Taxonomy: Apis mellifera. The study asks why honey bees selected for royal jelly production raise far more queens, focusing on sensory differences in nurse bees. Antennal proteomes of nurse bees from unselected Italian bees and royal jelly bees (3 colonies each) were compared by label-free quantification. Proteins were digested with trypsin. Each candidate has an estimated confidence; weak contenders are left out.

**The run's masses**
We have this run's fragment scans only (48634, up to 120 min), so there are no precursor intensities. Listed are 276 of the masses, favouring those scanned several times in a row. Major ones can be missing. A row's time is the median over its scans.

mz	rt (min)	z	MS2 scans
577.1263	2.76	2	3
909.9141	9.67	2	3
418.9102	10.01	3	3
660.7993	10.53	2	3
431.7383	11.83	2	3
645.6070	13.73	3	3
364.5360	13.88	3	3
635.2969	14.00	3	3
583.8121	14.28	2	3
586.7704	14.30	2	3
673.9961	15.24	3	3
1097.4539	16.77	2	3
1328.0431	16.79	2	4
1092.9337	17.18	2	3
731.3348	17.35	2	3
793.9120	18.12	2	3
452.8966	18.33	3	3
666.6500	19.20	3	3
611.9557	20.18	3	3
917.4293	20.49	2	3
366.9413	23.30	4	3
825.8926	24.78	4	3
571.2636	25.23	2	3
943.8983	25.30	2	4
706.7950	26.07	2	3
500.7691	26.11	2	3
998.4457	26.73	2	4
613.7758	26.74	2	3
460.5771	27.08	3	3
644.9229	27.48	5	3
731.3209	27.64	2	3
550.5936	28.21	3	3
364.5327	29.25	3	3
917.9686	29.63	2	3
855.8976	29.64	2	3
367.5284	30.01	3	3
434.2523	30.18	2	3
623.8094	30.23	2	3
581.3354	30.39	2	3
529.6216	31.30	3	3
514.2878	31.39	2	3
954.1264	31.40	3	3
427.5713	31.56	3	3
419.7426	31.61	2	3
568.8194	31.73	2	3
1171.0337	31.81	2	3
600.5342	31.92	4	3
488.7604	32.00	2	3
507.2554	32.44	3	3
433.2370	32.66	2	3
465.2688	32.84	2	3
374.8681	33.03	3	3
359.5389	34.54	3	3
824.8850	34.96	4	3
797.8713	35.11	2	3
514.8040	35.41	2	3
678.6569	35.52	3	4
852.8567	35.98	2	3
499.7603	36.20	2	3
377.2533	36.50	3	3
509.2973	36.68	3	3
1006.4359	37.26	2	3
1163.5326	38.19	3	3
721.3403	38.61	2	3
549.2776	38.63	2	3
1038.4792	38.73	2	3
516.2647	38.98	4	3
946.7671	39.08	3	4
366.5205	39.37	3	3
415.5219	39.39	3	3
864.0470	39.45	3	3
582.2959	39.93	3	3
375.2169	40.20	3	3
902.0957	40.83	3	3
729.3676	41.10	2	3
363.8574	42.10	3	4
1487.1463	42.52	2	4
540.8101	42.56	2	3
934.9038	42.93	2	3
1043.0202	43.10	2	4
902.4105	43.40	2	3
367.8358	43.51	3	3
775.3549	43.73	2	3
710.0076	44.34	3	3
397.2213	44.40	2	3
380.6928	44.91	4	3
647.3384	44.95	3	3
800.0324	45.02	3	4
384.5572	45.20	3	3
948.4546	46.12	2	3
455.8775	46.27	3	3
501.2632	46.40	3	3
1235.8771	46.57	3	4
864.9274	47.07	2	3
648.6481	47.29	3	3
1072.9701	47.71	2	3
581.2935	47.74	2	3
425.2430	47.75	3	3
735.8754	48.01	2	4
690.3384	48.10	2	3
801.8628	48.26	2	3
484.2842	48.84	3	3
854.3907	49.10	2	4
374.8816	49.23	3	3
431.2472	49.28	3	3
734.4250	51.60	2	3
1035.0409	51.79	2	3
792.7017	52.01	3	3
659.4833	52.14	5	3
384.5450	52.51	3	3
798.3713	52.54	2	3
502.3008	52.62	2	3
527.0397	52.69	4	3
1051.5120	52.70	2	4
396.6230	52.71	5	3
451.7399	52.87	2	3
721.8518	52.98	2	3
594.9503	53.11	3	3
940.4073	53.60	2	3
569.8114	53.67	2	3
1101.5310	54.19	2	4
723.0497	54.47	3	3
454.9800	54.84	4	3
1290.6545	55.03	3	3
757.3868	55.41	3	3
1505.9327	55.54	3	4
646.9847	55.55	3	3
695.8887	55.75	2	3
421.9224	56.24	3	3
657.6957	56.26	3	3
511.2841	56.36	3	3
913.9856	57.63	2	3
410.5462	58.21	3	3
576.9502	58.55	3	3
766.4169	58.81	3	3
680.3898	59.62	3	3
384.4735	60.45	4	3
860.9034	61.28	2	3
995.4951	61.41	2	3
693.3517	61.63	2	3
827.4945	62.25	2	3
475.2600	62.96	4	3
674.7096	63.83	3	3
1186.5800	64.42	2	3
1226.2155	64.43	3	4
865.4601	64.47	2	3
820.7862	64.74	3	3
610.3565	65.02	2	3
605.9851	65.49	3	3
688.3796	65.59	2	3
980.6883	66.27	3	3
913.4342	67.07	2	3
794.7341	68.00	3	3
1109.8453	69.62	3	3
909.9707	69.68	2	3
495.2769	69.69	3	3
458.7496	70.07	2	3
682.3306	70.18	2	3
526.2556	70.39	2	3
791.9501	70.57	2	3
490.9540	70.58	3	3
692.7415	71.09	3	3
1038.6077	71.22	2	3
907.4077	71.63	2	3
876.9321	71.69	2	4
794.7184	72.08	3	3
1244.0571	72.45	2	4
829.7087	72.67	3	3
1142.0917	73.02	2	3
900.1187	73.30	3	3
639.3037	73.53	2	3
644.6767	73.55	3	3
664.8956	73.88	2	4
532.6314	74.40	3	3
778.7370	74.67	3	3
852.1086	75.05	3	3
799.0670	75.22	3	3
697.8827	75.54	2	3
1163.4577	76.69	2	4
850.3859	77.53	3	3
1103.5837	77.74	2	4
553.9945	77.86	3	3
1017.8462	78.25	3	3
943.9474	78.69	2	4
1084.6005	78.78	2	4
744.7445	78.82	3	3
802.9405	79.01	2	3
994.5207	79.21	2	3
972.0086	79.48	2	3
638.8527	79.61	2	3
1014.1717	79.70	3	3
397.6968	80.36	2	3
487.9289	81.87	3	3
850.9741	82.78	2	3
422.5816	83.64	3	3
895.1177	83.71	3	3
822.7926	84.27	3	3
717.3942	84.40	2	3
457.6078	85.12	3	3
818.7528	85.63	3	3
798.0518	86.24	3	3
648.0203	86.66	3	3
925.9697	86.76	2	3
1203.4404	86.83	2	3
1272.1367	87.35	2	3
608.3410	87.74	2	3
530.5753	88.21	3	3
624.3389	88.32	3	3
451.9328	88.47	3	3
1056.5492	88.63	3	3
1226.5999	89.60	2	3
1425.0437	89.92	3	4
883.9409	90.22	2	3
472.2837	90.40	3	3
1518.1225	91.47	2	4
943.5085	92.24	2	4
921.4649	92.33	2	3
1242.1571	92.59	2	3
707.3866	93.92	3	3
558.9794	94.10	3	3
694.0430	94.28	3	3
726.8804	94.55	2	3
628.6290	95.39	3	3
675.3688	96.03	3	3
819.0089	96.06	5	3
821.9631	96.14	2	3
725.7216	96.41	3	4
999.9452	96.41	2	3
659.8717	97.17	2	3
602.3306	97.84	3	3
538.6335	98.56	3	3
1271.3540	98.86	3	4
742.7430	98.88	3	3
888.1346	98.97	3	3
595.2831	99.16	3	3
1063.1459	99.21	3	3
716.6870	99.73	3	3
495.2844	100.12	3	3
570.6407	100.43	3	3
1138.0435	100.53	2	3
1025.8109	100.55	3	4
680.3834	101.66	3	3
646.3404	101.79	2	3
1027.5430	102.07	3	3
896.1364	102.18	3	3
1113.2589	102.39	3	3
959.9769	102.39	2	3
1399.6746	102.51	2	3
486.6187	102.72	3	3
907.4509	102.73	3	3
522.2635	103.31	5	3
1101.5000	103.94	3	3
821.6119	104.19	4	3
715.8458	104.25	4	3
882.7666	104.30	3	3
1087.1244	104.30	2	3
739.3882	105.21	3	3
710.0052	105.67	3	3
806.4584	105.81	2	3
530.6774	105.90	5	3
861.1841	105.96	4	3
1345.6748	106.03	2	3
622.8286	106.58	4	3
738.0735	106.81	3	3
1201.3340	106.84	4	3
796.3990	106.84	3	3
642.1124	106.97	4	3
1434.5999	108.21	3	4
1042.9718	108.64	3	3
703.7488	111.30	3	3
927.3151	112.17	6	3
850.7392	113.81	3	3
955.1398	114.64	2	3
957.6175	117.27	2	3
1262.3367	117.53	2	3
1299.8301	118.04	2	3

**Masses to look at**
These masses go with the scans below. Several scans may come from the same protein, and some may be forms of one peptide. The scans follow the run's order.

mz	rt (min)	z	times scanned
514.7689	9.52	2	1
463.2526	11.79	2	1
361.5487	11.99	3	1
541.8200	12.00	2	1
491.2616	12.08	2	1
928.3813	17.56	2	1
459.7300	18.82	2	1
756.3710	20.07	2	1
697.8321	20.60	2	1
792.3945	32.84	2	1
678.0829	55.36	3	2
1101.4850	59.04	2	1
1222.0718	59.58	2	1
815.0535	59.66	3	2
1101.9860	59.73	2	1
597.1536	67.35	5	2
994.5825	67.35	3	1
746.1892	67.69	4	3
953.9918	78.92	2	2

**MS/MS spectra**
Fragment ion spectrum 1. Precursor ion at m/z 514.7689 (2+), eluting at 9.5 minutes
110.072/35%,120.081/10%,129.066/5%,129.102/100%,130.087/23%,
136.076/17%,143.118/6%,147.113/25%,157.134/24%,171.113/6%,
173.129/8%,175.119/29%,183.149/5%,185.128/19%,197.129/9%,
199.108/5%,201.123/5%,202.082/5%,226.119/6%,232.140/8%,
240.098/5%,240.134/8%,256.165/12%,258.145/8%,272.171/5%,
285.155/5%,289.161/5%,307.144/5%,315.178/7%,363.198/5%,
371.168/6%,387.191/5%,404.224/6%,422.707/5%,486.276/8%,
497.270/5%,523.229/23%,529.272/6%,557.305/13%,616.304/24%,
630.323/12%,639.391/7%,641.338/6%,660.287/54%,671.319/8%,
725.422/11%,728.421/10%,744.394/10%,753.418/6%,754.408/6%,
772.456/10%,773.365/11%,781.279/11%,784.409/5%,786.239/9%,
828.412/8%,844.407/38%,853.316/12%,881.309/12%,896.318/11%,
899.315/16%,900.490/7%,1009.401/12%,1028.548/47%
Rank 1: AIALHC[Carbamidomethyl]STR
Conf.: confident
Close rivals: -
Source protein: Uncharacterized protein DDB_G0283697 isoform X1 (LOC725524, A0A7M7L7Z4)
Ion assignments: 110.072 immonium H, 157.134 a2, 175.119 y1, 185.128 b2, 256.165 b3, 363.198 y3, 387.191 y6(2+), 422.707 y7(2+), 523.229 y4, 660.287 y5, 773.365 y6, 844.407 y7

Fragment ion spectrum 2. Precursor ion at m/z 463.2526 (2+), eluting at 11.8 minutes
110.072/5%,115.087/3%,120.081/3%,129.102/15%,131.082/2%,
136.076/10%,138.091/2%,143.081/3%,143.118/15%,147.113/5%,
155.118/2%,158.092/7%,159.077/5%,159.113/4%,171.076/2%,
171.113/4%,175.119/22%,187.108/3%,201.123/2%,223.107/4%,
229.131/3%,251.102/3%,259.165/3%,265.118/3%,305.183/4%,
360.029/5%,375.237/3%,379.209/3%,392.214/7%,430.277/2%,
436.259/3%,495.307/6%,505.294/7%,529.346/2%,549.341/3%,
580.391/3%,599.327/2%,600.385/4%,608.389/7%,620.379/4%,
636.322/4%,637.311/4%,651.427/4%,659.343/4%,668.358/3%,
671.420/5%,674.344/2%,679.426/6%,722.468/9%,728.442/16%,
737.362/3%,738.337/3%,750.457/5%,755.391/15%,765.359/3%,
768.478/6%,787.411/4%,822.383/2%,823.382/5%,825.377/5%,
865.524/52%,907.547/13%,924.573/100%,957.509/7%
Rank 1: AVSYISSAK
Conf.: fairly confident
Close rivals: -
Source protein: omega-amidase (LOC551760, A0A7M7R820)
Ion assignments: 129.102 y1-H2O, 136.076 immonium Y, 143.118 a2, 147.113 y1, 171.113 b2, 201.123 y2-NH3, 305.183 y3, 392.214 y4, 505.294 y5, 668.358 y6, 755.391 y7

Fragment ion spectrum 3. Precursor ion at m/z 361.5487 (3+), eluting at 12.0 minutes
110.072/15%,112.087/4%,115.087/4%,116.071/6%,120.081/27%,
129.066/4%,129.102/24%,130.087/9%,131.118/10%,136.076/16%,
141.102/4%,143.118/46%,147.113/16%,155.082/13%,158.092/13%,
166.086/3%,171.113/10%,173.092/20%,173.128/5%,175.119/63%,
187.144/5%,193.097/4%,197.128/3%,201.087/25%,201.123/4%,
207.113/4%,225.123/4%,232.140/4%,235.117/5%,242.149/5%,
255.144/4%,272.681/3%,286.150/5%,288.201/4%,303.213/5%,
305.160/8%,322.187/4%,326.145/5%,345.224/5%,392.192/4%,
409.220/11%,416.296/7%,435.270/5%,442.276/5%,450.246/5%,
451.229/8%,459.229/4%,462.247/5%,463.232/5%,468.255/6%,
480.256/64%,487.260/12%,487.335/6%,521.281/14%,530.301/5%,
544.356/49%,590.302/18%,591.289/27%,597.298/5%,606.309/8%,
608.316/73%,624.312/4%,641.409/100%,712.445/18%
Rank 1: GLAEAPGAIKR
Conf.: confident
Close rivals: -
Source protein: Longitudinals lacking protein-like (725311, A0A7M7IGU8)
Ion assignments: 112.087 immonium R-NH3, 143.118 a2, 158.092 y1-NH3, 171.113 b2, 175.119 y1, 242.149 b3, 272.681 y5(2+), 303.213 y2, 416.296 y3, 487.335 y4, 544.356 y5, 641.409 y6, 712.445 y7

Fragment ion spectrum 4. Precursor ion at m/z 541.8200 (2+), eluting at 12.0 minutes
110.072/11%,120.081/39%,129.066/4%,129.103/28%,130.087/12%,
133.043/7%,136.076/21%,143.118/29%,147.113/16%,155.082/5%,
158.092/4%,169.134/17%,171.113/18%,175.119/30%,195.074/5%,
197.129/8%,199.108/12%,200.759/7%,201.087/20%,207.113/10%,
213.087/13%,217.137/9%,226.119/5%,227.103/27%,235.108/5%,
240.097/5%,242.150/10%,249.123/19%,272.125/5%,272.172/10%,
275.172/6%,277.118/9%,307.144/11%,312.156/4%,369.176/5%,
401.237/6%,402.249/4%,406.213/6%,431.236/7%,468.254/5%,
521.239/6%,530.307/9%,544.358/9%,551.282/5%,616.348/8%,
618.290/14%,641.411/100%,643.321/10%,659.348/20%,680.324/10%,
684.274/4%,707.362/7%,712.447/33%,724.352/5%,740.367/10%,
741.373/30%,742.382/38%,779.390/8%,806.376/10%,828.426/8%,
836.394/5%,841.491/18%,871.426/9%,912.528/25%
Same neutral mass as scan 3, at another charge and at about the same time. Shared peaks include that scan's b2, b3, y1, y5, y6 and y7.
Rank 1: GLAEAPGAIKR
Conf.: confident
Close rivals: -
Source protein: Longitudinals lacking protein-like (725311, A0A7M7IGU8)
Ion assignments: 143.118 a2, 158.092 y1-NH3, 171.113 b2, 175.119 y1, 226.119 int APG, 242.150 b3, 272.125 int AEA, 369.176 int AEAP, 544.358 y5, 641.411 y6, 712.447 y7, 841.491 y8, 912.528 y9

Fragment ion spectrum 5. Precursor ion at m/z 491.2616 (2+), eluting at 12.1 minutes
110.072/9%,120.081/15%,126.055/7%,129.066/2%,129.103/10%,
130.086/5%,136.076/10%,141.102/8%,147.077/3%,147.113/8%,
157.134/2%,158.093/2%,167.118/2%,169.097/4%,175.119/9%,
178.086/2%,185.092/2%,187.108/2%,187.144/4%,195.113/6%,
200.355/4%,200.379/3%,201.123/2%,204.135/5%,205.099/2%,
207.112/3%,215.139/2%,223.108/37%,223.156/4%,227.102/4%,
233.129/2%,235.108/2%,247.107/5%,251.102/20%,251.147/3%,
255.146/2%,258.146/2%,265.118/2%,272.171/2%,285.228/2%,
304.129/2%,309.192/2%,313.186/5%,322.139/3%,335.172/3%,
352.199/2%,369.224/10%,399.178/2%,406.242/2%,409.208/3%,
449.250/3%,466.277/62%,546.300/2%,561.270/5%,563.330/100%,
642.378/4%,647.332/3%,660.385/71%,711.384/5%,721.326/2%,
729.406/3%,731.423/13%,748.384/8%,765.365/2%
Rank 1: SYAPPPPPR
Conf.: confident
Close rivals: -
Source protein: Uncharacterized protein DDB_G0283697 isoform X1 (LOC725524, A0A7M7L7Z4)
Ion assignments: 136.076 immonium Y, 141.102 int AP-CO, 158.093 y1-NH3, 167.118 int PP-CO, 169.097 int AP, 175.119 y1, 195.113 int PP, 207.112 int YA-CO, 223.108 a2, 235.108 int YA, 251.102 b2, 255.146 y2-NH3, 272.171 y2, 304.129 b3-H2O, 322.139 b3, 352.199 y3-NH3, 369.224 y3, 449.250 y4-NH3, 466.277 y4, 546.300 y5-NH3, 563.330 y5, 660.385 y6, 731.423 y7

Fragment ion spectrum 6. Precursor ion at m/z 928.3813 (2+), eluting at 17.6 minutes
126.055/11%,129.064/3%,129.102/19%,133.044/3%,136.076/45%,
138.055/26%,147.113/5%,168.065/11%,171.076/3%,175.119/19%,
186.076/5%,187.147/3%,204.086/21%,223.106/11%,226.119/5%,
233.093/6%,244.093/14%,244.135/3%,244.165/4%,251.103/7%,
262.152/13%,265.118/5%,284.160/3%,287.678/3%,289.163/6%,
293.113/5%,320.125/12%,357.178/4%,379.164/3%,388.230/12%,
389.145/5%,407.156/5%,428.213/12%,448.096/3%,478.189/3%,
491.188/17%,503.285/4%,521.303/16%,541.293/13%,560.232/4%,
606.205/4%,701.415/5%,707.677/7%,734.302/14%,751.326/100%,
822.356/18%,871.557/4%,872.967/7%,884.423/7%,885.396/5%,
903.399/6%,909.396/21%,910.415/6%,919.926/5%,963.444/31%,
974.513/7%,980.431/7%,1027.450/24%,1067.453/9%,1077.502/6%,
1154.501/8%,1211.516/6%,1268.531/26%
Rank 1: YSSSYGGSSASAPYDDNK
Conf.: confident
Close rivals: -
Source protein: Uncharacterized protein DDB_G0283697 isoform X1 (LOC725524, A0A7M7L7Z4)
Ion assignments: 129.102 y1-H2O, 136.076 immonium Y, 147.113 y1, 223.106 a2, 233.093 b2-H2O, 251.103 b2, 320.125 b3-H2O, 407.156 b4-H2O, 734.302 y6-NH3, 751.326 y6, 822.356 y7, 909.396 y8, 980.431 y9, 1154.501 y11, 1211.516 y12, 1268.531 y13

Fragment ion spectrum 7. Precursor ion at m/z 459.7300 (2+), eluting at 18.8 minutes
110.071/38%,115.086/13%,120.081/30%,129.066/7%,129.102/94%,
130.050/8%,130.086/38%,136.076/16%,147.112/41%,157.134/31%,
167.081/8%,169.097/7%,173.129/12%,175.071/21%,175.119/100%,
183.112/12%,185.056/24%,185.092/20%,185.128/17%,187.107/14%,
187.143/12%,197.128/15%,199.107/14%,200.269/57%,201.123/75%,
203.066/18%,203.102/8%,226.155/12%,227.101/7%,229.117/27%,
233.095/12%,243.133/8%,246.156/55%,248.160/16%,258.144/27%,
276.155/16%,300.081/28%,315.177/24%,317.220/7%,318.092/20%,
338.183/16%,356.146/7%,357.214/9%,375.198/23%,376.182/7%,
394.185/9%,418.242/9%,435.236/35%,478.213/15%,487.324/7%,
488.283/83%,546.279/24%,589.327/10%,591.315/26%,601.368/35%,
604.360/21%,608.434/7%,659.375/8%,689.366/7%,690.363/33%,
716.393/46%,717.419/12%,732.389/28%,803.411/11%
Rank 1: DSDILEAR
Conf.: confident
Close rivals: -
Source protein: Dynactin subunit 1 (LOC413931, A0A7M7SS08)
Ion assignments: 175.071 a2, 175.119 y1, 185.056 b2-H2O, 203.066 b2, 246.156 y2, 300.081 b3-H2O, 318.092 b3, 375.198 y3, 488.283 y4, 601.368 y5, 716.393 y6

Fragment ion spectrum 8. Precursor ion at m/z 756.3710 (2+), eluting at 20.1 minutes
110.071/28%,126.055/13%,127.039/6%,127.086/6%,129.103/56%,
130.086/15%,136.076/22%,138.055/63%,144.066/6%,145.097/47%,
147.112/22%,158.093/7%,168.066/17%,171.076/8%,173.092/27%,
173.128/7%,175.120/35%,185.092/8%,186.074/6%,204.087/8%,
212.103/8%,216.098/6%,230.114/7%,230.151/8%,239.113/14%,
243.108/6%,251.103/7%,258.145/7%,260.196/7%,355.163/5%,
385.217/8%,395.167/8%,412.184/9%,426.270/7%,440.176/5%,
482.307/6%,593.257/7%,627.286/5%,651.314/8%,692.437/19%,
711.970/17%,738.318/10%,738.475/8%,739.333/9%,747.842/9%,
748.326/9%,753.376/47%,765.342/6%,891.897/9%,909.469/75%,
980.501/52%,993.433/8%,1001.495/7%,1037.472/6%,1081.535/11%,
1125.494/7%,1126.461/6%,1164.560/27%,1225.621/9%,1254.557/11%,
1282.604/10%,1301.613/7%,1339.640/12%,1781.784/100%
Rank 1: TAGGGSTAGVSNYEIK
Conf.: confident
Close rivals: -
Source protein: Dynactin subunit 1 (LOC413931, A0A7M7SS08)
Ion assignments: 129.103 y1-H2O, 130.086 y1-NH3, 136.076 immonium Y, 145.097 a2, 147.112 y1, 173.092 b2, 212.103 b3-H2O, 230.114 b3, 243.108 int AGGG, 260.196 y2, 753.376 y6, 909.469 y8, 980.501 y9, 1081.535 y10, 1225.621 y12, 1282.604 y13, 1339.640 y14

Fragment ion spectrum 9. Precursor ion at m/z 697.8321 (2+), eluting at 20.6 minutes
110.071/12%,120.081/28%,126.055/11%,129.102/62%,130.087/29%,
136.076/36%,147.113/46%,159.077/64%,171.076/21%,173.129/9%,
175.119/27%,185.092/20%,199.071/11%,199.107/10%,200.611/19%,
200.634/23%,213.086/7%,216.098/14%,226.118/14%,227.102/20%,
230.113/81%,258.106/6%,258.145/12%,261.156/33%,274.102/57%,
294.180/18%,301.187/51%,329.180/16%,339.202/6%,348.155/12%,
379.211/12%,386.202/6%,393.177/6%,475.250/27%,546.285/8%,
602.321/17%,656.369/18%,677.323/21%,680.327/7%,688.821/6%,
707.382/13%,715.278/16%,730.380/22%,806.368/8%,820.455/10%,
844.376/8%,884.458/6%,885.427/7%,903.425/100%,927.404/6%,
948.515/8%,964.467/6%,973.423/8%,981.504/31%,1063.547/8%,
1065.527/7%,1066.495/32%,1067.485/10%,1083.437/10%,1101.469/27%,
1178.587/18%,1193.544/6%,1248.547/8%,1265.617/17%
Rank 1: TGAVYPEMAAQEK
Conf.: confident
Close rivals: -
Source protein: Dynactin subunit 1 (LOC413931, A0A7M7SS08)
Ion assignments: 129.102 y1-H2O, 130.087 y1-NH3, 136.076 immonium Y, 147.113 y1, 159.077 b2, 230.113 b3, 258.145 y2-H2O, 301.187 a4, 329.180 b4, 386.202 y3-H2O, 475.250 y4, 546.285 y5, 677.323 y6, 688.821 precursor-H2O(2+), 806.368 y7, 885.427 y8-H2O, 903.425 y8, 1066.495 y9, 1248.547 b12

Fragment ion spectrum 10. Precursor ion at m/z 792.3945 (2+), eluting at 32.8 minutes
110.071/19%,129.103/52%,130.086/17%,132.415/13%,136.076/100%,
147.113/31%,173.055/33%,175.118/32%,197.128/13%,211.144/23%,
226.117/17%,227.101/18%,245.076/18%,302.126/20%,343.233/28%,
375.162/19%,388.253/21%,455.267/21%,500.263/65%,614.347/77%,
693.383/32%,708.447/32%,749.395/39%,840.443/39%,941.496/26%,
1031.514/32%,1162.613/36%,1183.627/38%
Rank 1: GDEVLETPEPELQK
Conf.: confident
Close rivals: -
Source protein: SLIT-ROBO Rho GTPase-activating protein 1 isoform X1 (LOC552604, A0A7M7L5S3)
Ion assignments: 129.103 y1-H2O, 130.086 y1-NH3, 147.113 y1, 173.055 b2, 388.253 y3, 500.263 y4-NH3, 614.347 y5, 840.443 y7, 941.496 y8, 1183.627 y10

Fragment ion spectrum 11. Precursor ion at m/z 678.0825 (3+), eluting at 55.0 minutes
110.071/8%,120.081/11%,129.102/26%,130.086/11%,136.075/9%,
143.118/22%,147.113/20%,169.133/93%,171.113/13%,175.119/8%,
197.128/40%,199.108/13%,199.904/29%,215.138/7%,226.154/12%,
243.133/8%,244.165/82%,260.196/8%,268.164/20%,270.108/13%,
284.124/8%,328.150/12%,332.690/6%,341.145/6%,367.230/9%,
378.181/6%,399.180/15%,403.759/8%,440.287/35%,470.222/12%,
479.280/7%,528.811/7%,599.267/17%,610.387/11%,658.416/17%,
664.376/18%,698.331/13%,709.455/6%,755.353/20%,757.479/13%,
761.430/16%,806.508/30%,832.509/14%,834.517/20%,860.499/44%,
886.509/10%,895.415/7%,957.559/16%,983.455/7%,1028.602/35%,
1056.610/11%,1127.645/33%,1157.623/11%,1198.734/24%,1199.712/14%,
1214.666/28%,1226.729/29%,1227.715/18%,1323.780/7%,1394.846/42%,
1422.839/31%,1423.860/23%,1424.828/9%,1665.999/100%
Rank 1: AVPVPVDRPVPVPVAVPVPK
Conf.: confident
Close rivals: -
Source protein: Keratinocyte proline-rich protein isoform X1 (100576193, A0A7M7LN03) (or a close relative)
Ion assignments: 129.102 y1-H2O, 130.086 y1-NH3, 143.118 a2, 147.113 y1, 171.113 b2, 226.154 y2-H2O, 244.165 y2, 268.164 b3, 367.230 b4, 403.759 y8(2+), 440.287 y4, 610.387 y6, 664.376 int PVPVDR, 709.455 y7, 806.508 y8, 1127.645 b11, 1198.734 y12, 1226.729 b12, 1323.780 b13, 1394.846 a14, 1422.839 b14, 1665.999 y16

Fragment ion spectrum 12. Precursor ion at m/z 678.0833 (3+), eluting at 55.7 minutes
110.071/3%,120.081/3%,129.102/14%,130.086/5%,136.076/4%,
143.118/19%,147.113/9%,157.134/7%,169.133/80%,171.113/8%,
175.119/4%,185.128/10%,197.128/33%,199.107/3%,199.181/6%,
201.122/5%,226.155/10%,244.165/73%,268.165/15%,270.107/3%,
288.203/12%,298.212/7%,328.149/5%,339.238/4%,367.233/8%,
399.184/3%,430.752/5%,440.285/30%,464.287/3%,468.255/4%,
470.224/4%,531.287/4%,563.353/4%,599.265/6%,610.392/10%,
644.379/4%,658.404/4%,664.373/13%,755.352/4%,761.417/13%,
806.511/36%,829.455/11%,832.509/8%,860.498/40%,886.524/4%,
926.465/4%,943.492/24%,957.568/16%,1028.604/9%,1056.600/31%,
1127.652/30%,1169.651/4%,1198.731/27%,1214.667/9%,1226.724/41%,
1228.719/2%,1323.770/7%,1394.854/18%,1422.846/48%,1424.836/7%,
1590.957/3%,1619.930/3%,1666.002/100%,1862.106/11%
Same precursor as scan 11. Recurring here: scan 11's b13, b14, y1, y2, y4, y6, y8 and y16.
Rank 1: AVPVPVDRPVPVPVAVPVPK
Conf.: confident
Close rivals: -
Source protein: Keratinocyte proline-rich protein isoform X1 (100576193, A0A7M7LN03) (or a close relative)
Ion assignments: 129.102 y1-H2O, 130.086 y1-NH3, 143.118 a2, 147.113 y1, 169.133 int VP-CO, 171.113 b2, 197.128 int VP, 226.155 y2-H2O, 244.165 y2, 268.165 b3, 339.238 a4, 367.233 b4, 440.285 y4, 464.287 b5, 468.255 int PVDR, 563.353 b6, 610.392 y6, 664.373 int PVPVDR, 806.511 y8, 886.524 b18-NH3(2+), 1127.652 b11, 1198.731 a12, 1226.724 b12, 1323.770 b13, 1394.854 a14, 1422.846 b14, 1666.002 y16, 1862.106 y18

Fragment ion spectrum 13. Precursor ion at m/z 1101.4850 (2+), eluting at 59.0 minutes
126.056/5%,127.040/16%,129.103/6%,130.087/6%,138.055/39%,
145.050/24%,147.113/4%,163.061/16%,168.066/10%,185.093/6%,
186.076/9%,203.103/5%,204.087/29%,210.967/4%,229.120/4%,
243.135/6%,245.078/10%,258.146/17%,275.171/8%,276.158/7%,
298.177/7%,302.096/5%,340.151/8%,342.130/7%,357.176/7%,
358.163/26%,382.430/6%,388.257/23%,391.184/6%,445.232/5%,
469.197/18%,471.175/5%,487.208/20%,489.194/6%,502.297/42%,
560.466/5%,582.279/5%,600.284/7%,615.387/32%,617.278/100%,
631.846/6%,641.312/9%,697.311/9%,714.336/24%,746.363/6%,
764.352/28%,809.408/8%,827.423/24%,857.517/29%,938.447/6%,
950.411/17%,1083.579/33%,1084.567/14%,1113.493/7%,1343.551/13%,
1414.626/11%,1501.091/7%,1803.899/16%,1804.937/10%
Rank 1: TTIEDVEATEYGEFPEDEK
Conf.: confident
Close rivals: -
Source protein: OBP11 (677676, A0A7M6UKM4)
Ion assignments: 129.103 y1-H2O, 130.087 y1-NH3, 147.113 y1, 185.093 b2-H2O, 203.103 b2, 258.146 y2-H2O, 276.158 y2, 298.177 b3-H2O, 340.151 int IED-H2O, 342.130 int PED, 358.163 int IED, 391.184 y3, 445.232 b4, 471.175 int PEDE, 617.278 y5, 641.312 b6-H2O, 764.352 y6, 950.411 y8, 1113.493 y9, 1343.551 y11, 1414.626 y12

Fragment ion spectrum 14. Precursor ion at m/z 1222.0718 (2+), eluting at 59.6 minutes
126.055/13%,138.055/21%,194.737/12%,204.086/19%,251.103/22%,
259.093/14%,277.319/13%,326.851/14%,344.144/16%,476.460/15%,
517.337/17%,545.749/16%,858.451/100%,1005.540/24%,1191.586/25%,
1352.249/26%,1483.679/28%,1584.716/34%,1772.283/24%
Relative to scan 13, this peptide measures about 241.17 Da heavier. Moved by the same mass: scan 13's y2 to 517.337 (y4 here), y5 to 858.451 (y7 here), y6 to 1005.540 (y8 here), y8 to 1191.586 (y10 here), y11 to 1584.716 (y13 here).
Rank 1: TTIEDVEATEYGEFPEDEKLK
Conf.: fairly confident
Close rivals: -
Source protein: OBP11 (677676, A0A7M6UKM4)
Ion assignments: 344.144 int EDV, 517.337 y4, 858.451 y7, 1005.540 y8, 1191.586 y10, 1483.679 y12, 1584.716 y13

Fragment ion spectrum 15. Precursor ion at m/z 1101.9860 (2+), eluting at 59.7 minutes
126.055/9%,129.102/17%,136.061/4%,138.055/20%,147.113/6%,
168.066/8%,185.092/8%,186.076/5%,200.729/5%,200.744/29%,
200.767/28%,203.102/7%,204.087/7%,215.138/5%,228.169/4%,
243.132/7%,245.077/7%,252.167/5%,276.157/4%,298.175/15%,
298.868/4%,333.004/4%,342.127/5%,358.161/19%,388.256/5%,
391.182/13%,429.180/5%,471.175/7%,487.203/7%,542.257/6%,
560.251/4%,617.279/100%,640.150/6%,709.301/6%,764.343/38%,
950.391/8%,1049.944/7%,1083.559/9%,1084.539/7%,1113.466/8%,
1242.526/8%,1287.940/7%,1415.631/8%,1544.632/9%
Rank 1: TTIEDVEATEYGEFPEDEK with an M+1 precursor
Conf.: confident
Close rivals: -
Source protein: OBP11 (677676, A0A7M6UKM4)
Ion assignments: 129.102 y1-H2O, 147.113 y1, 185.092 b2-H2O, 203.102 b2, 215.138 int TI, 243.132 int IE, 245.077 int ED, 276.157 y2, 298.175 b3-H2O, 342.127 int PED, 358.161 int IED, 391.182 y3, 471.175 int PEDE, 560.251 b5, 617.279 y5, 764.343 y6, 1113.466 y9, 1242.526 y10

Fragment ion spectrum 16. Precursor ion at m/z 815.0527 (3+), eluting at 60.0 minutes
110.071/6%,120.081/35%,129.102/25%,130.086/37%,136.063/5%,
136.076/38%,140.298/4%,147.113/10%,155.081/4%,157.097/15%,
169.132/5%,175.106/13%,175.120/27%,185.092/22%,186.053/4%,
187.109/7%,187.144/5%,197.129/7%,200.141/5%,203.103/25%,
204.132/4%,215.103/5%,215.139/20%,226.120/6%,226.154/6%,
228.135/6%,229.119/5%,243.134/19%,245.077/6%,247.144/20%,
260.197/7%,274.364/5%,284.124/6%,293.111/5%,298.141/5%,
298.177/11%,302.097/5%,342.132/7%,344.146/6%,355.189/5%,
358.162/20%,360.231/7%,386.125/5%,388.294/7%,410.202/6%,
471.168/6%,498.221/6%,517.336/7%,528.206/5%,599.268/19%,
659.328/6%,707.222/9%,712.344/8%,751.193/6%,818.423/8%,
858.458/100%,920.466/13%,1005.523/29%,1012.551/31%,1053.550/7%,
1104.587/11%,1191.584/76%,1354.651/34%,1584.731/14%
Same neutral mass as scan 14, in a different charge state and at about the same time. Shared peaks include that scan's y4, y7, y8, y10 and y13.
Rank 1: TTIEDVEATEYGEFPEDEKLK
Conf.: confident
Close rivals: -
Source protein: OBP11 (677676, A0A7M6UKM4)
Ion assignments: 120.081 immonium F, 129.102 y1-H2O, 130.086 y1-NH3, 136.076 immonium Y, 147.113 y1, 175.106 a2, 185.092 b2-H2O, 187.109 int DV-CO, 187.144 int TI-CO, 197.129 int TI-H2O, 203.103 b2, 215.103 int DV, 215.139 int TI, 229.119 int VE, 243.134 int IE, 245.077 int ED, 260.197 y2, 298.177 b3-H2O, 342.132 int PED, 344.146 int EDV, 358.162 int IED, 388.294 y3, 517.336 y4, 599.268 int PEDEK, 659.328 b6, 858.458 y7, 1005.523 y8, 1191.584 y10, 1354.651 y11, 1584.731 y13

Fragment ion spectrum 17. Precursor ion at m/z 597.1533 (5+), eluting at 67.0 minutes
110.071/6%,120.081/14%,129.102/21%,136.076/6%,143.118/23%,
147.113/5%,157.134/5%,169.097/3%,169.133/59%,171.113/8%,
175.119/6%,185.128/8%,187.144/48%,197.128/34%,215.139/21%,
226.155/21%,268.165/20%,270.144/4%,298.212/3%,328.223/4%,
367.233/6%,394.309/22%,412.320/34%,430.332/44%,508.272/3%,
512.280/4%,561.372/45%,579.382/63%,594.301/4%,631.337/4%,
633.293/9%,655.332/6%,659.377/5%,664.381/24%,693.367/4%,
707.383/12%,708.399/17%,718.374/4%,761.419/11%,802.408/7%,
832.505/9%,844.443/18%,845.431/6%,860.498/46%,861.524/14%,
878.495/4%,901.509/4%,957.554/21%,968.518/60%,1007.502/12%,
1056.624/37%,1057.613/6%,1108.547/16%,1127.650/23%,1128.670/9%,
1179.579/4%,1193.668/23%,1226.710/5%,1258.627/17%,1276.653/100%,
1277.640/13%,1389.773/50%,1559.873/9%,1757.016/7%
Relative to scan 12, the neutral mass is about 949.50 Da heavier. Recurring here: that scan's b2, b3, b4, b11, b12 and y1. Moved by the same mass: scan 12's y2 to 1193.668 (y10 here), y4 to 1389.773 (y12 here), y6 to 1559.873 (y14 here).
Rank 1: AVPVPVDRPVPVPVAVPVPKPYPVHVEK
Conf.: fairly confident
Close rivals: -
Source protein: Keratinocyte proline-rich protein isoform X1 (100576193, A0A7M7LN03) (or a close relative)
Ion assignments: 110.071 immonium H, 129.102 y1-H2O, 136.076 immonium Y, 143.118 a2, 147.113 y1, 171.113 b2, 268.165 b3, 367.233 b4, 508.272 int PVPVD, 512.280 y4, 594.301 int PYPVH, 693.367 int PYPVHV, 708.399 y6, 878.495 y16(2+), 968.518 y8, 1127.650 b11, 1128.670 b22-H2O(2+), 1193.668 y10, 1226.710 b12, 1389.773 y12, 1559.873 y14
Further peaks fit a co-eluting peptide: TLLALPATYHTFNGLR (3+, m/z 596.67): 175.119 y1, 215.139 b2, 328.223 b3, 707.383 y6, 844.443 y7, 1007.502 y8, 1108.547 y9, 1179.579 y10

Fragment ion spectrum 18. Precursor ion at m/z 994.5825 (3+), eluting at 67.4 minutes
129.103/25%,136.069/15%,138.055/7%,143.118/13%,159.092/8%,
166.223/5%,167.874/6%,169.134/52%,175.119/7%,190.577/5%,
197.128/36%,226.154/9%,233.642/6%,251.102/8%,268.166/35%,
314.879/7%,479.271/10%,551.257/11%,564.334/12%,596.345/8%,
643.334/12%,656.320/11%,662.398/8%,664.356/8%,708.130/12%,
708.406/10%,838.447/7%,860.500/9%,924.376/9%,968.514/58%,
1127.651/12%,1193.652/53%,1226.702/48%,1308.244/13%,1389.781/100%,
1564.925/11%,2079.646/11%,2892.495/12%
The same neutral mass as scan 17, in a different charge state and at about the same time. Shared peaks include that scan's b3, b11, b12, y6, y8, y10 and y12.
Rank 1: AVPVPVDRPVPVPVAVPVPKPYPVHVEK
Conf.: fairly confident
Close rivals: -
Source protein: Keratinocyte proline-rich protein isoform X1 (100576193, A0A7M7LN03) (or a close relative)
Ion assignments: 129.103 y1-H2O, 143.118 a2, 169.134 int VP-CO, 197.128 int VP, 226.154 int PK, 268.166 b3, 564.334 b11(2+), 662.398 b13(2+), 708.406 y6, 968.514 y8, 1127.651 b11, 1193.652 y10, 1226.702 b12, 1308.244 y24(2+), 1389.781 y12

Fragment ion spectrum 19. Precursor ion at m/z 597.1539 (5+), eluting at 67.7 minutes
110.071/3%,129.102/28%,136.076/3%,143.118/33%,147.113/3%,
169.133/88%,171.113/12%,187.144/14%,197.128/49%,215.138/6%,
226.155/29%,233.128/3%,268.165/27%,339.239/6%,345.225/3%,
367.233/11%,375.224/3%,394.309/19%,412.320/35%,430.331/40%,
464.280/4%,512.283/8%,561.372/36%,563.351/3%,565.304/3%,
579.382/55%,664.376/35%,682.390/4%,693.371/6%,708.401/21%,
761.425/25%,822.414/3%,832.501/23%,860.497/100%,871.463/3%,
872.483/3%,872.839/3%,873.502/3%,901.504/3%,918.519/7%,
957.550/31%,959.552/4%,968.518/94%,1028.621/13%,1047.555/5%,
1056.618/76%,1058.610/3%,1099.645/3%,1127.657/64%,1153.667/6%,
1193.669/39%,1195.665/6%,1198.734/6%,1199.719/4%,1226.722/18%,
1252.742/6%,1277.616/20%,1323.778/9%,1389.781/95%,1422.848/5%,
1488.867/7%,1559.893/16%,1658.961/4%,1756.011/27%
The same precursor as scan 17. The peaks in common include that scan's b12, y1, y4, y6, y8, y10, y12 and y14.
Rank 1: AVPVPVDRPVPVPVAVPVPKPYPVHVEK
Conf.: confident
Close rivals: -
Source protein: Keratinocyte proline-rich protein isoform X1 (100576193, A0A7M7LN03) (or a close relative)
Ion assignments: 110.071 immonium H, 129.102 y1-H2O, 136.076 immonium Y, 143.118 a2, 147.113 y1, 171.113 b2, 268.165 b3, 339.239 a4, 367.233 b4, 375.224 y3, 464.280 b5, 512.283 y4, 563.351 b6, 664.376 int PVPVDR, 682.390 int PVPKPY, 693.371 int PYPVHV, 708.401 y6, 871.463 y7, 968.518 y8, 1127.657 b11, 1193.669 y10, 1198.734 a12, 1226.722 b12, 1323.778 b13, 1389.781 y12, 1422.848 b14, 1488.867 y13, 1559.893 y14, 1658.961 y15, 1756.011 y16

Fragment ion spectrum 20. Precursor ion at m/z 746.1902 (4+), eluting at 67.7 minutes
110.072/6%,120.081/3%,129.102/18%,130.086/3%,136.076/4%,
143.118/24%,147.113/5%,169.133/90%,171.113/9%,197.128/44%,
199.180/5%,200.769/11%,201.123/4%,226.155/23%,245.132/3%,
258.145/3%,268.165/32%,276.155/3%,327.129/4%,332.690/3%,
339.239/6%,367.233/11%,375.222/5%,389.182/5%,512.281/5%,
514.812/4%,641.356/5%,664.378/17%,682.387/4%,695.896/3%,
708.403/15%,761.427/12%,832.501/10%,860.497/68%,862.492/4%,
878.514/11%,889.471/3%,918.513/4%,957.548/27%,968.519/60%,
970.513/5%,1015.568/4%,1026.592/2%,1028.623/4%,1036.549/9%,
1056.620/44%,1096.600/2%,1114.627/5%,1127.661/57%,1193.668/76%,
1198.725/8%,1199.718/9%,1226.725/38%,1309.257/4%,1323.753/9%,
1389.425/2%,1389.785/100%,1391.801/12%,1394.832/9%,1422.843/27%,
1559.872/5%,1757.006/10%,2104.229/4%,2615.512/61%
The same neutral mass as scan 19, in a different charge state and at about the same time. Shared peaks include that scan's y1, y3, y4, y6, y8, y10, y12 and y14.
Rank 1: AVPVPVDRPVPVPVAVPVPKPYPVHVEK
Conf.: confident
Close rivals: -
Source protein: Keratinocyte proline-rich protein isoform X1 (100576193, A0A7M7LN03) (or a close relative)
Ion assignments: 110.072 immonium H, 129.102 y1-H2O, 130.086 y1-NH3, 136.076 immonium Y, 143.118 a2, 147.113 y1, 169.133 int VP-CO, 171.113 b2, 197.128 int VP, 226.155 int PK, 258.145 y2-H2O, 268.165 b3, 276.155 y2, 339.239 a4, 367.233 b4, 375.222 y3, 512.281 y4, 664.378 int PVPVDR, 682.387 int PVPKPY, 708.403 y6, 878.514 y16(2+), 968.519 y8, 1096.600 y9, 1127.661 b11, 1193.668 y10, 1198.725 a12, 1199.718 a12 isotope, 1226.725 b12, 1389.785 y12, 1422.843 b14, 1559.872 y14, 2615.512 y24

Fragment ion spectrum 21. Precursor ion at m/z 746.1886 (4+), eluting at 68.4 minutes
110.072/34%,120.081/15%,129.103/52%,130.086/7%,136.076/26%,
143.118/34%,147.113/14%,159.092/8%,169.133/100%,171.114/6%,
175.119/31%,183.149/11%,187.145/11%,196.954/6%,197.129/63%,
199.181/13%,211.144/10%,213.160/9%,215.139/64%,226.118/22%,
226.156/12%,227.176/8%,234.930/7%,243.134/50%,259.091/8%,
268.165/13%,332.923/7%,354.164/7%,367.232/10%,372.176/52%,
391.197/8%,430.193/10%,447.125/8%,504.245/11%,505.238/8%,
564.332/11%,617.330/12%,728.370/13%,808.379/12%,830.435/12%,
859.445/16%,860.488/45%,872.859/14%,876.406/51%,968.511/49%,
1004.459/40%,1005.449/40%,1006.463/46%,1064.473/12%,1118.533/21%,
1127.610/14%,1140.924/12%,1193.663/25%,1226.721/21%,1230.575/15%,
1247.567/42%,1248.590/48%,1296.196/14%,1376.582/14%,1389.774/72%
The same neutral mass as scan 18, in a different charge state. Shared peaks include that scan's b3, b11(2+), b12, y8, y10 and y12.
Rank 1: AVPVPVDRPVPVPVAVPVPKPYPVHVEK
Conf.: fairly confident
Close rivals: -
Source protein: Keratinocyte proline-rich protein isoform X1 (100576193, A0A7M7LN03) (or a close relative)
Ion assignments: 110.072 immonium H, 129.103 y1-H2O, 130.086 y1-NH3, 136.076 immonium Y, 143.118 a2, 147.113 y1, 171.114 b2, 268.165 b3, 367.232 b4, 564.332 b11(2+), 968.511 y8, 1193.663 y10, 1226.721 b12, 1389.774 y12

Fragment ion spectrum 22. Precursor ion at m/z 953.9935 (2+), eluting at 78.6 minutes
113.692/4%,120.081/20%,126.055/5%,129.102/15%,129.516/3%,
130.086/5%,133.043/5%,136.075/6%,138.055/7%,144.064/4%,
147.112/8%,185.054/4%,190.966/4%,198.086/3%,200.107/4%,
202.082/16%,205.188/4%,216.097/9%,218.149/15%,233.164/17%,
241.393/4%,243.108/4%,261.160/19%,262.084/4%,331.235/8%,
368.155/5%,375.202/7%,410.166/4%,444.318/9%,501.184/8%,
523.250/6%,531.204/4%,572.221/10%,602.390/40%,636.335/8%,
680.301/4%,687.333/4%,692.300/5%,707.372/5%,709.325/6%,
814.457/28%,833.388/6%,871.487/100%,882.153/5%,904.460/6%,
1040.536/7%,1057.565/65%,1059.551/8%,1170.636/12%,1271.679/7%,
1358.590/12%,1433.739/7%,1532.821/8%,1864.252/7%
Rank 1: LFNTC[Carbamidomethyl]TIWGPDGTLIAK
Conf.: confident
Close rivals: -
Source protein: omega-amidase (LOC551760, A0A7M7R820)
Ion assignments: 120.081 immonium F, 129.102 y1-H2O, 130.086 y1-NH3, 133.043 immonium C(cam), 147.112 y1, 198.086 int NT-H2O, 216.097 int NT, 218.149 y2, 233.164 a2, 261.160 b2, 262.084 int TC[Carbamidomethyl], 331.235 y3, 375.202 b3, 444.318 y4, 602.390 y6, 707.372 y13-H2O(2+), 814.457 y8, 833.388 b7-NH3, 871.487 y9, 1040.536 y10-NH3, 1057.565 y10, 1170.636 y11, 1271.679 y12

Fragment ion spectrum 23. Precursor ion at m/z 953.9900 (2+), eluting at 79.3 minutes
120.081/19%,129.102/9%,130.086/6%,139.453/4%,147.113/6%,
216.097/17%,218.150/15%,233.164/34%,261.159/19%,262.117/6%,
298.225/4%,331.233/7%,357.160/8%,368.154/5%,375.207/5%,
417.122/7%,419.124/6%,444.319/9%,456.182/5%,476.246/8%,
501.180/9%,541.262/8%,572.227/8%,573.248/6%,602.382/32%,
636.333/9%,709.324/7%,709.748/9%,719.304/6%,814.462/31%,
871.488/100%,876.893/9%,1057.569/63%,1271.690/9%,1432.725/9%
Same precursor as scan 22. The peaks in common include scan 22's y2, y3, y4, y6, y8, y9, y10 and y12.
Rank 1: LFNTC[Carbamidomethyl]TIWGPDGTLIAK
Conf.: confident
Close rivals: -
Source protein: omega-amidase (LOC551760, A0A7M7R820)
Ion assignments: 120.081 immonium F, 129.102 y1-H2O, 130.086 y1-NH3, 147.113 y1, 216.097 int NT, 218.150 y2, 233.164 a2, 261.159 b2, 262.117 int FN, 331.233 y3, 375.207 b3, 444.319 y4, 476.246 b4, 602.382 y6, 719.304 b6-H2O, 814.462 y8, 871.488 y9, 1057.569 y10, 1271.690 y12

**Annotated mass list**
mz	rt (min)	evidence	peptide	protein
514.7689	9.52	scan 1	AIALHC[Carbamidomethyl]STR	Uncharacterized protein DDB_G0283697 isoform X1 (A0A7M7L7Z4)
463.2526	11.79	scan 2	AVSYISSAK	omega-amidase (A0A7M7R820)
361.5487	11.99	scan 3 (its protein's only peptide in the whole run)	GLAEAPGAIKR	Longitudinals lacking protein-like (A0A7M7IGU8) (rests on one peptide)
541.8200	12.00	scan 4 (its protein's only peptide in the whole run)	GLAEAPGAIKR	Longitudinals lacking protein-like (A0A7M7IGU8) (rests on one peptide)
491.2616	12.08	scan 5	SYAPPPPPR	Uncharacterized protein DDB_G0283697 isoform X1 (A0A7M7L7Z4)
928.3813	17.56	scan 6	YSSSYGGSSASAPYDDNK	Uncharacterized protein DDB_G0283697 isoform X1 (A0A7M7L7Z4)
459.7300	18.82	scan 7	DSDILEAR	Dynactin subunit 1 (A0A7M7SS08)
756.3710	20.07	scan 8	TAGGGSTAGVSNYEIK	Dynactin subunit 1 (A0A7M7SS08)
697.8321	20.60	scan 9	TGAVYPEMAAQEK	Dynactin subunit 1 (A0A7M7SS08)
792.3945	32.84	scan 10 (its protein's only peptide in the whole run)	GDEVLETPEPELQK	SLIT-ROBO Rho GTPase-activating protein 1 isoform X1 (A0A7M7L5S3) (rests on one peptide)
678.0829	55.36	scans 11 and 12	AVPVPVDRPVPVPVAVPVPK	Keratinocyte proline-rich protein isoform X1 (A0A7M7LN03) (or a close relative)
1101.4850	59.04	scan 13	TTIEDVEATEYGEFPEDEK	OBP11 (A0A7M6UKM4)
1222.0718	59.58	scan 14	TTIEDVEATEYGEFPEDEKLK	OBP11 (A0A7M6UKM4)
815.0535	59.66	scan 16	TTIEDVEATEYGEFPEDEKLK	OBP11 (A0A7M6UKM4)
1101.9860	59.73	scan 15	TTIEDVEATEYGEFPEDEK with an M+1 precursor	OBP11 (A0A7M6UKM4)
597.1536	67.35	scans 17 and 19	AVPVPVDRPVPVPVAVPVPKPYPVHVEK	Keratinocyte proline-rich protein isoform X1 (A0A7M7LN03) (or a close relative)
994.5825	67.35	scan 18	AVPVPVDRPVPVPVAVPVPKPYPVHVEK	Keratinocyte proline-rich protein isoform X1 (A0A7M7LN03) (or a close relative)
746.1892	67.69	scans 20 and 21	AVPVPVDRPVPVPVAVPVPKPYPVHVEK	Keratinocyte proline-rich protein isoform X1 (A0A7M7LN03) (or a close relative)
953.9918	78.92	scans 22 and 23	LFNTC[Carbamidomethyl]TIWGPDGTLIAK	omega-amidase (A0A7M7R820)

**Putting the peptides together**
- Scans 1, 5 and 6: 3 peptides of Uncharacterized protein DDB_G0283697 isoform X1 (LOC725524, A0A7M7L7Z4). These scans cover residues 143-160, 192-200 and 667-675 of its 863 residues.
- Scans 2, 22 and 23: 2 peptides of omega-amidase (LOC551760, A0A7M7R820). These scans cover residues 324-332 and 394-410 of its 577 residues.
- Scans 7, 8 and 9: 3 peptides of Dynactin subunit 1 (LOC413931, A0A7M7SS08). These scans cover residues 381-396, 726-738 and 1003-1010 of its 1312 residues.
- Scans 11, 12, 17, 18, 19, 20 and 21: 2 peptides of Keratinocyte proline-rich protein isoform X1 (100576193, A0A7M7LN03). These scans cover residues 150-177 of its 255 residues.
- Scans 13, 14, 15 and 16: 2 peptides of OBP11 (677676, A0A7M6UKM4). These scans cover residues 49-69 of its 143 residues.